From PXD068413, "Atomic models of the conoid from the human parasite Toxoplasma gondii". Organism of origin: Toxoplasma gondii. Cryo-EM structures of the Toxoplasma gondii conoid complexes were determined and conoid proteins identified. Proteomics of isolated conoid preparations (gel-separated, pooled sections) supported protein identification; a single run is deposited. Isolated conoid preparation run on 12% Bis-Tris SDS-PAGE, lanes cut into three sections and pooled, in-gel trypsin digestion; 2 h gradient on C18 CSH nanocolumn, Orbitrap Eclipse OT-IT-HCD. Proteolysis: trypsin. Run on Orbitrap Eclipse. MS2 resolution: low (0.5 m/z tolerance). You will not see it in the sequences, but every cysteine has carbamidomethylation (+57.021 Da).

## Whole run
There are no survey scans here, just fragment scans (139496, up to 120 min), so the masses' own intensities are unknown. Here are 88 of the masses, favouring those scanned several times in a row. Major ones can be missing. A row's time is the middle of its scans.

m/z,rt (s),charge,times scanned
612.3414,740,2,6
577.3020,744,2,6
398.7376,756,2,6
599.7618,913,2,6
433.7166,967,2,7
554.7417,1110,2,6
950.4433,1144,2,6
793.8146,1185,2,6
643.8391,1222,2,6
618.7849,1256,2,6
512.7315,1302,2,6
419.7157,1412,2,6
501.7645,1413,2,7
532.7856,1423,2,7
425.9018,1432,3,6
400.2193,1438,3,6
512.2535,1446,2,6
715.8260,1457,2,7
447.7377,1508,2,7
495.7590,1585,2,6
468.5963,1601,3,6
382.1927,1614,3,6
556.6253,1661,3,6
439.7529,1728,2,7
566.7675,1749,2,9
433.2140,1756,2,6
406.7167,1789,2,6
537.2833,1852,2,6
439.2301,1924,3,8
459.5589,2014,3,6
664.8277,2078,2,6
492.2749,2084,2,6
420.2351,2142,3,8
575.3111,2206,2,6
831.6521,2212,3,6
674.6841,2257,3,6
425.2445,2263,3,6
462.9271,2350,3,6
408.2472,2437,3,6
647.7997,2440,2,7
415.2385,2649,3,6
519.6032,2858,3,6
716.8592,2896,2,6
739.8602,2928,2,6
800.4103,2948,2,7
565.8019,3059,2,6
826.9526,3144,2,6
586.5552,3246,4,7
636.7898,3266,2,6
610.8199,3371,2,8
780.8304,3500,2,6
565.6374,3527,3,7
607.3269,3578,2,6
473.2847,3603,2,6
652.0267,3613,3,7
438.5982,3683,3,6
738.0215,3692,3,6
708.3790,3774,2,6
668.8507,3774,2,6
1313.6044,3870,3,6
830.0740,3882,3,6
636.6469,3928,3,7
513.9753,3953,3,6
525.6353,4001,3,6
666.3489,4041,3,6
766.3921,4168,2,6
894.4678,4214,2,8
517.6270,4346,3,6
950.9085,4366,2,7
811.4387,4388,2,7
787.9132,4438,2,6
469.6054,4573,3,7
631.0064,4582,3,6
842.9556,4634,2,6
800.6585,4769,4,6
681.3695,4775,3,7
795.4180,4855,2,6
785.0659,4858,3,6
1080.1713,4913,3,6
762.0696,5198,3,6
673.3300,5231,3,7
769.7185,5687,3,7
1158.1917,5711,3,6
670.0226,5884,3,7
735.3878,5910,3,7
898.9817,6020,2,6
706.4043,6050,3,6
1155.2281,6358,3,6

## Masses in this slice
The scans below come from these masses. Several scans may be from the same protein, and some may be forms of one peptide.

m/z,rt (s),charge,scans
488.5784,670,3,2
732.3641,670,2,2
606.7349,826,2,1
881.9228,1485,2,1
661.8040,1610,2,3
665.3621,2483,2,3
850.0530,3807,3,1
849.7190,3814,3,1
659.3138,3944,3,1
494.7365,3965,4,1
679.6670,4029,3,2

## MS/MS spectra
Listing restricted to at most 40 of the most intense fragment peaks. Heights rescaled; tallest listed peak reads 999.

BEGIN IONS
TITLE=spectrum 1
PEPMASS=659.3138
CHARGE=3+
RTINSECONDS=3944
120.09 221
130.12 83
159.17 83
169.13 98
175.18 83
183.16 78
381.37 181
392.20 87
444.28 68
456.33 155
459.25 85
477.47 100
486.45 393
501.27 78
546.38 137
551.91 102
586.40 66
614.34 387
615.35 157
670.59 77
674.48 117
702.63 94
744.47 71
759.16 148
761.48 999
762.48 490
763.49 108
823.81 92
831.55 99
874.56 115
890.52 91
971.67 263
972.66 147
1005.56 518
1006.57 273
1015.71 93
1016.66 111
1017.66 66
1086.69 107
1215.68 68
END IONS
Peak annotations: 175.18 [y(1) +R], 459.25 [y(3) +FH], 546.38 [y(4) +S], 674.48 [y(5) +Q], 874.56 [y(7) +LS], 971.67 [y(8) +P], 486.45 [y(8)++], 1086.69 [y(9) +D], 444.28 [b(4)], 501.27 [b(5) +G], 614.34 [b(6) +L], 890.52 [b(8) +FE], 1005.56 [b(9) +D], 551.91 [b(10)++ +P], 477.47 [y(8)-H2O++], 586.40 [a(6)], 381.37 [b(7)++ or y(6)++], 761.48 [y(6) or b(7)], 120.09 [Imm-F], 615.35 [b(6) iso1], 972.66 [y(8) iso1], 1006.57 [b(9) iso1]
Best candidate: RGDDGLFEDPLSQSFHR (prob. 0.99)
Protein: Uncharacterized protein (TGRH88_011720, A0A7J6KBA1)

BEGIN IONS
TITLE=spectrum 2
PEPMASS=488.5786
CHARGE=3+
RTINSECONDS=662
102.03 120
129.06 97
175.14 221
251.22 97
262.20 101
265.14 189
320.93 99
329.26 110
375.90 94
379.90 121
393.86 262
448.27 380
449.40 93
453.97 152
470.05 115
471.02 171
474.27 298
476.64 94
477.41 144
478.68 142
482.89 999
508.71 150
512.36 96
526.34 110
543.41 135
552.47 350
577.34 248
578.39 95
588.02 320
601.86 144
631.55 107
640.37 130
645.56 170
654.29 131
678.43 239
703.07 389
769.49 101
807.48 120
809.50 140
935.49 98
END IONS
Peak annotations: 175.14 [y(1) +R], 262.20 [y(2) +S], 448.27 [y(4) +SV], 577.34 [y(5) +E], 678.43 [y(6) +T], 807.48 [y(7) +E], 935.49 [y(8) +Q], 654.29 [y(11)++ +RSE], 265.14 [b(4)++], 329.26 [b(5)++ +Q], 393.86 [b(6)++ +E], 508.71 [b(8)++ +TE], 552.47 [b(9)++ +S], 601.86 [b(10)++ +V], 512.36 [b(4)-NH3], 640.37 [b(5)-NH3], 543.41 [b(9)-H2O++], 129.06 [a(1)], 645.56 [b(11)++ or y(11)-H2O++], 482.89 [precursor-H2O+++], 449.40 [y(4) iso1], 578.39 [y(5) iso1]
Best candidate: RRSEQETESVSR (prob. 0.99)
Protein: Uncharacterized protein (TGRH88_011720, A0A7J6KBA1)

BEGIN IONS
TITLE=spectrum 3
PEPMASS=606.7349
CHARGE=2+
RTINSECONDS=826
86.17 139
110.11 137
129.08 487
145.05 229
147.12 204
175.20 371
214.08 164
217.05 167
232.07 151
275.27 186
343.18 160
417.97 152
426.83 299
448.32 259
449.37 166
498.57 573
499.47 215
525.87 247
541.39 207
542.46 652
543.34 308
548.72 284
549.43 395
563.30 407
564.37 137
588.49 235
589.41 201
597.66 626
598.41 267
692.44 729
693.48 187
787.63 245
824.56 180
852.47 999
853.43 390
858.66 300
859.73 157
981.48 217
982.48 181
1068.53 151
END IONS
Peak annotations: 175.20 [y(1) +R], 448.32 [y(3) +CI], 563.30 [y(4) +D], 692.44 [y(5) +E], 852.47 [y(6) +C], 426.83 [y(6)++], 981.48 [y(7) +E], 1068.53 [y(8) +S], 145.05 [b(2) +SG], 232.07 [b(3) +S], 417.97 [y(6)-H2O++], 525.87 [y(8)-H2O++], 214.08 [b(3)-H2O], 343.18 [b(4)-H2O], 597.66 [precursor-H2O++], 86.17 [Imm-L/I], 564.37 [y(4) iso1], 693.48 [y(5) iso1], 853.43 [y(6) iso1]
Best candidate: SGSECEDCIR (prob. 0.99)
Protein: Uncharacterized protein (TGRH88_011720, A0A7J6KBA1)

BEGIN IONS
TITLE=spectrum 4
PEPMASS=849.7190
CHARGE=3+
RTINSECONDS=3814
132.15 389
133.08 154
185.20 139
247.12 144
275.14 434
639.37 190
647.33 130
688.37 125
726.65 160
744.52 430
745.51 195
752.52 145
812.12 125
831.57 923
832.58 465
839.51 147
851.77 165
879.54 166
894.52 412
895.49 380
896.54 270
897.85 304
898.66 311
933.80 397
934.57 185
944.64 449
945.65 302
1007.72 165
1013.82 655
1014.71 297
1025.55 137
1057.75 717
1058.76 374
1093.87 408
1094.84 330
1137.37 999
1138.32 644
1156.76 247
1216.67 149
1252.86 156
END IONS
Peak annotations: 744.52 [y(7)], 831.57 [y(8) +S], 944.64 [y(9) +I], 1057.75 [y(10) +L], 1156.76 [y(11) +V], 726.65 [y(14)++ +ASH], 897.85 [y(17)++ +VED], 933.80 [y(18)++ +A], 1013.82 [y(19)++ +C], 1093.87 [y(20)++ +C], 1137.37 [y(21)++ +S], 812.12 [y(22)+++ +C], 275.14 [b(2) +NC], 839.51 [y(16)-H2O++], 247.12 [a(2)], 647.33 [y(6) or y(12)++], 745.51 [y(7) iso1], 832.58 [y(8) iso1], 945.65 [y(9) iso1], 1058.76 [y(10) iso1]
Best candidate: NCSCCAVEDASHVLISPNASISR (prob. 0.99)
Protein: Uncharacterized protein (TGRH88_011720, A0A7J6KBA1)

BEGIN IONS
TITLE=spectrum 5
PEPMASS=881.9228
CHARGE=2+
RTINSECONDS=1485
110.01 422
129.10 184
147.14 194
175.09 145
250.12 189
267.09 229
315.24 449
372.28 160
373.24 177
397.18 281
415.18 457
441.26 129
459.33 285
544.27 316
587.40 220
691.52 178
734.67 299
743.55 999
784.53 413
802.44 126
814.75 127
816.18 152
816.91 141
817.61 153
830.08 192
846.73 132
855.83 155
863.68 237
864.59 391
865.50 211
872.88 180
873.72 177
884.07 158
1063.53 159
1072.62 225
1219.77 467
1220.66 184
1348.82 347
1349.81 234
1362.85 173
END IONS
Peak annotations: 147.14 [y(1) +K], 315.24 [y(3) +PA], 459.33 [y(5) +GS], 587.40 [y(6) +K], 1072.62 [y(10)], 1219.77 [y(11) +F], 1348.82 [y(12) +E], 743.55 [y(13)++ +H], 415.18 [b(3) +NYH], 544.27 [b(4) +E], 691.52 [b(5) +F], 1063.53 [b(8) +EEN], 129.10 [y(1)-H2O], 441.26 [y(5)-H2O], 816.18 [y(14)-H2O++], 397.18 [b(3)-H2O], 802.44 [b(6)-H2O], 250.12 [a(2)], 872.88 [precursor-H2O++], 110.01 [Imm-H], 1220.66 [y(11) iso1], 1349.81 [y(12) iso1]
Best candidate: NYHEFEENLKGSPAK (prob. 0.99)
Protein: Uncharacterized protein (TGRH88_011720, A0A7J6KBA1)

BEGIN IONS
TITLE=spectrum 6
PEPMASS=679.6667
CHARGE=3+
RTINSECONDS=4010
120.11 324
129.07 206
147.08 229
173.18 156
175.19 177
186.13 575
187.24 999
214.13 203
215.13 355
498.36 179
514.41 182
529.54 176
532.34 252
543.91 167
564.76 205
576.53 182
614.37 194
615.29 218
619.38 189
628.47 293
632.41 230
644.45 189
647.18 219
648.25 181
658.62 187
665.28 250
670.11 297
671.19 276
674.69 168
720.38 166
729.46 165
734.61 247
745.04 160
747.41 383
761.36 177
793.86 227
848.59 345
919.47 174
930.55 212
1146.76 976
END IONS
Peak annotations: no assignments
Best candidate: none found

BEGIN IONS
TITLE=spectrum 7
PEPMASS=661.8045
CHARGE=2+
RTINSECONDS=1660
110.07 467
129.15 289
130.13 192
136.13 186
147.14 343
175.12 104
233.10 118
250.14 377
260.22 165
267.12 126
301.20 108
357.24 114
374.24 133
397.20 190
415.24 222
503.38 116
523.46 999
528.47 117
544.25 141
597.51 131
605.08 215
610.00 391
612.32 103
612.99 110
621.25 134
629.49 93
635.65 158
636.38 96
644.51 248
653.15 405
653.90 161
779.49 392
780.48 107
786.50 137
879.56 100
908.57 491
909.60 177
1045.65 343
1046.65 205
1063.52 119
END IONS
Relative to scan 5, this peptide measures about 440.24 Da lighter. Recurring here: that scan's b(3), b(4), b(8) and y(1). Moved by the same mass, divided by the ion's charge: that scan's y(11) to 779.49 (y(6) here), y(12) to 908.57 (y(7) here), y(13)++ to 523.46 (y(8)++ here).
Peak annotations: 147.14 [y(1) +K], 260.22 [y(2) +L], 374.24 [y(3) +N], 503.38 [y(4) +E], 779.49 [y(6) +FE], 908.57 [y(7) +E], 1045.65 [y(8) +H], 523.46 [y(8)++], 605.08 [y(9)++ +Y], 415.24 [b(3) +NYH], 544.25 [b(4) +E], 1063.52 [b(8)], 129.15 [y(1)-H2O], 357.24 [y(3)-NH3], 397.20 [b(3)-H2O], 250.14 [a(2)], 653.15 [precursor-H2O++], 110.07 [Imm-H], 136.13 [Imm-Y], 780.48 [y(6) iso1], 909.60 [y(7) iso1], 1046.65 [y(8) iso1]
Best candidate: NYHEFEENLK (prob. 0.99)
Protein: Uncharacterized protein (TGRH88_011720, A0A7J6KBA1)

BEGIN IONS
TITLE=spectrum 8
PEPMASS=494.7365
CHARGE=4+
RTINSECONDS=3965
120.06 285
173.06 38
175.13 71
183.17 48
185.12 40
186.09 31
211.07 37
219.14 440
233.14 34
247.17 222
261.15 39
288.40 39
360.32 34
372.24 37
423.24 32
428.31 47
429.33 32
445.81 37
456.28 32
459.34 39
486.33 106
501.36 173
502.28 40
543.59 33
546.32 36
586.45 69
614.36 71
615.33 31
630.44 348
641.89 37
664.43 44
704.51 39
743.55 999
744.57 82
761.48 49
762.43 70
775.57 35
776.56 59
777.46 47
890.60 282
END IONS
The same neutral mass as scan 1, at another charge and at about the same time. Recurring here: scan 1's b(5), b(6), b(8), y(1), y(3), y(4) and y(8)++.
Peak annotations: 175.13 [y(1) +R], 459.34 [y(3) +FH], 546.32 [y(4) +S], 486.33 [y(8)++], 501.36 [b(5)], 614.36 [b(6) +L], 890.60 [b(8) +FE], 445.81 [b(8)++], 743.55 [b(7)-H2O or y(6)-H2O], 120.06 [Imm-F], 502.28 [b(5) iso1], 615.33 [b(6) iso1]
Best candidate: RGDDGLFEDPLSQSFHR (prob. 0.99)
Protein: Uncharacterized protein (TGRH88_011720, A0A7J6KBA1)

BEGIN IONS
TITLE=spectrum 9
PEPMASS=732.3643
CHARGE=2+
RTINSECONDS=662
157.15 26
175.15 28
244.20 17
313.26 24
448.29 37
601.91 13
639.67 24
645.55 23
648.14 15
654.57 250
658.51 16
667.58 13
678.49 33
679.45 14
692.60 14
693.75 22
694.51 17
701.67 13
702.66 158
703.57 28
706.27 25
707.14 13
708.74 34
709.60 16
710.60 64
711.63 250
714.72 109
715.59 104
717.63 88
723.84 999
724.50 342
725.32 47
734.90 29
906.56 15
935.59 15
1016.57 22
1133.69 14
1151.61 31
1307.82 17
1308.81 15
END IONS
The same neutral mass as scan 2, at another charge and at about the same time. Shared peaks include scan 2's y(1), y(4), y(6) and y(11)++.
Peak annotations: 175.15 [y(1) +R], 448.29 [y(4) +SVS], 678.49 [y(6) +TE], 1151.61 [y(10)], 654.57 [y(11)++ +R], 313.26 [b(2) +RR], 1016.57 [b(8)], 157.15 [y(1)-H2O], 723.84 [precursor-H2O++], 679.45 [y(6) iso1]
Best candidate: RRSEQETESVSR (prob. 0.99)
Protein: Uncharacterized protein (TGRH88_011720, A0A7J6KBA1)

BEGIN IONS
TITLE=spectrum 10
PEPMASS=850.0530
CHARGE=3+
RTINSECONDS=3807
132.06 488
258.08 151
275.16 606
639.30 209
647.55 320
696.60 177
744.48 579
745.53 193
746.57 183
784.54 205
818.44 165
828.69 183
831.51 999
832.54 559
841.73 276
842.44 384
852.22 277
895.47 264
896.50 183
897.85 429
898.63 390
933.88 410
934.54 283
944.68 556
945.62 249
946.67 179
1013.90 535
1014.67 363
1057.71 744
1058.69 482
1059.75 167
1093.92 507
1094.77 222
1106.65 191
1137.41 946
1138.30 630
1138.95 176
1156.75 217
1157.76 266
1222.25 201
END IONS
Peak annotations: 744.48 [y(7)], 831.51 [y(8) +S], 944.68 [y(9) +I], 1057.71 [y(10) +L], 1156.75 [y(11) +V], 897.85 [y(17)++], 933.88 [y(18)++ +A], 1013.90 [y(19)++ +C], 1093.92 [y(20)++ +C], 1137.41 [y(21)++ +S], 275.16 [b(2) +NC], 852.22 [b(7)], 696.60 [b(12)++], 258.08 [b(2)-NH3], 647.55 [y(12)++ or y(6)], 745.53 [y(7) iso1], 832.54 [y(8) iso1], 945.62 [y(9) iso1], 1058.69 [y(10) iso1]
Best candidate: NCSCCAVEDASHVLISPNASISR picked at isotope +1 (prob. 0.98)
Protein: Uncharacterized protein (TGRH88_011720, A0A7J6KBA1)

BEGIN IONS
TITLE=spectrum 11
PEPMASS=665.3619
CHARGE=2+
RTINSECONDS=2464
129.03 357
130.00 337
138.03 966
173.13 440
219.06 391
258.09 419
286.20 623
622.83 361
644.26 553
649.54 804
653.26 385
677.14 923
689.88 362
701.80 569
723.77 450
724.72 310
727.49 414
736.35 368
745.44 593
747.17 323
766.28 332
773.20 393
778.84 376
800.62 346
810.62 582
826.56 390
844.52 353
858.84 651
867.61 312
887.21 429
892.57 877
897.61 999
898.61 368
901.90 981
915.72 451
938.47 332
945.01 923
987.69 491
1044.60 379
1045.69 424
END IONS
Peak annotations: 727.49 [y(7)], 826.56 [y(8) +V], 897.61 [y(9) +A], 1044.60 [y(10) +F], 173.13 [b(2) +TA], 286.20 [b(3) +L], 898.61 [y(9) iso1]
Best candidate: TALFAVEGVHASK (prob. 0.90)
Protein: Uncharacterized protein (TGRH88_011720, A0A7J6KBA1)

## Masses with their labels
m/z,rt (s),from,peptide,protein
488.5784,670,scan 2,RRSEQETESVSR,Uncharacterized protein (A0A7J6KBA1)
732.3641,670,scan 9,RRSEQETESVSR,Uncharacterized protein (A0A7J6KBA1)
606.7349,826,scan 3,SGSECEDCIR,Uncharacterized protein (A0A7J6KBA1)
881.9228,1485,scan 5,NYHEFEENLKGSPAK,Uncharacterized protein (A0A7J6KBA1)
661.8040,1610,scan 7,NYHEFEENLK,Uncharacterized protein (A0A7J6KBA1)
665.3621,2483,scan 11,TALFAVEGVHASK,Uncharacterized protein (A0A7J6KBA1)
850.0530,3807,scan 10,NCSCCAVEDASHVLISPNASISR picked at isotope +1,Uncharacterized protein (A0A7J6KBA1)
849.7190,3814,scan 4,NCSCCAVEDASHVLISPNASISR,Uncharacterized protein (A0A7J6KBA1)
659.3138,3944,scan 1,RGDDGLFEDPLSQSFHR,Uncharacterized protein (A0A7J6KBA1)
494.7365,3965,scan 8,RGDDGLFEDPLSQSFHR,Uncharacterized protein (A0A7J6KBA1)
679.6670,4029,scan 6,no label,-

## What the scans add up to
- Scans 1, 2, 3, 4, 5, 7, 8, 9, 10 and 11: 7 peptides of Uncharacterized protein (TGRH88_011720, A0A7J6KBA1). These scans cover residues 343-352, 363-375, 397-413, 416-438, 451-465 and 472-483 of its 728 residues.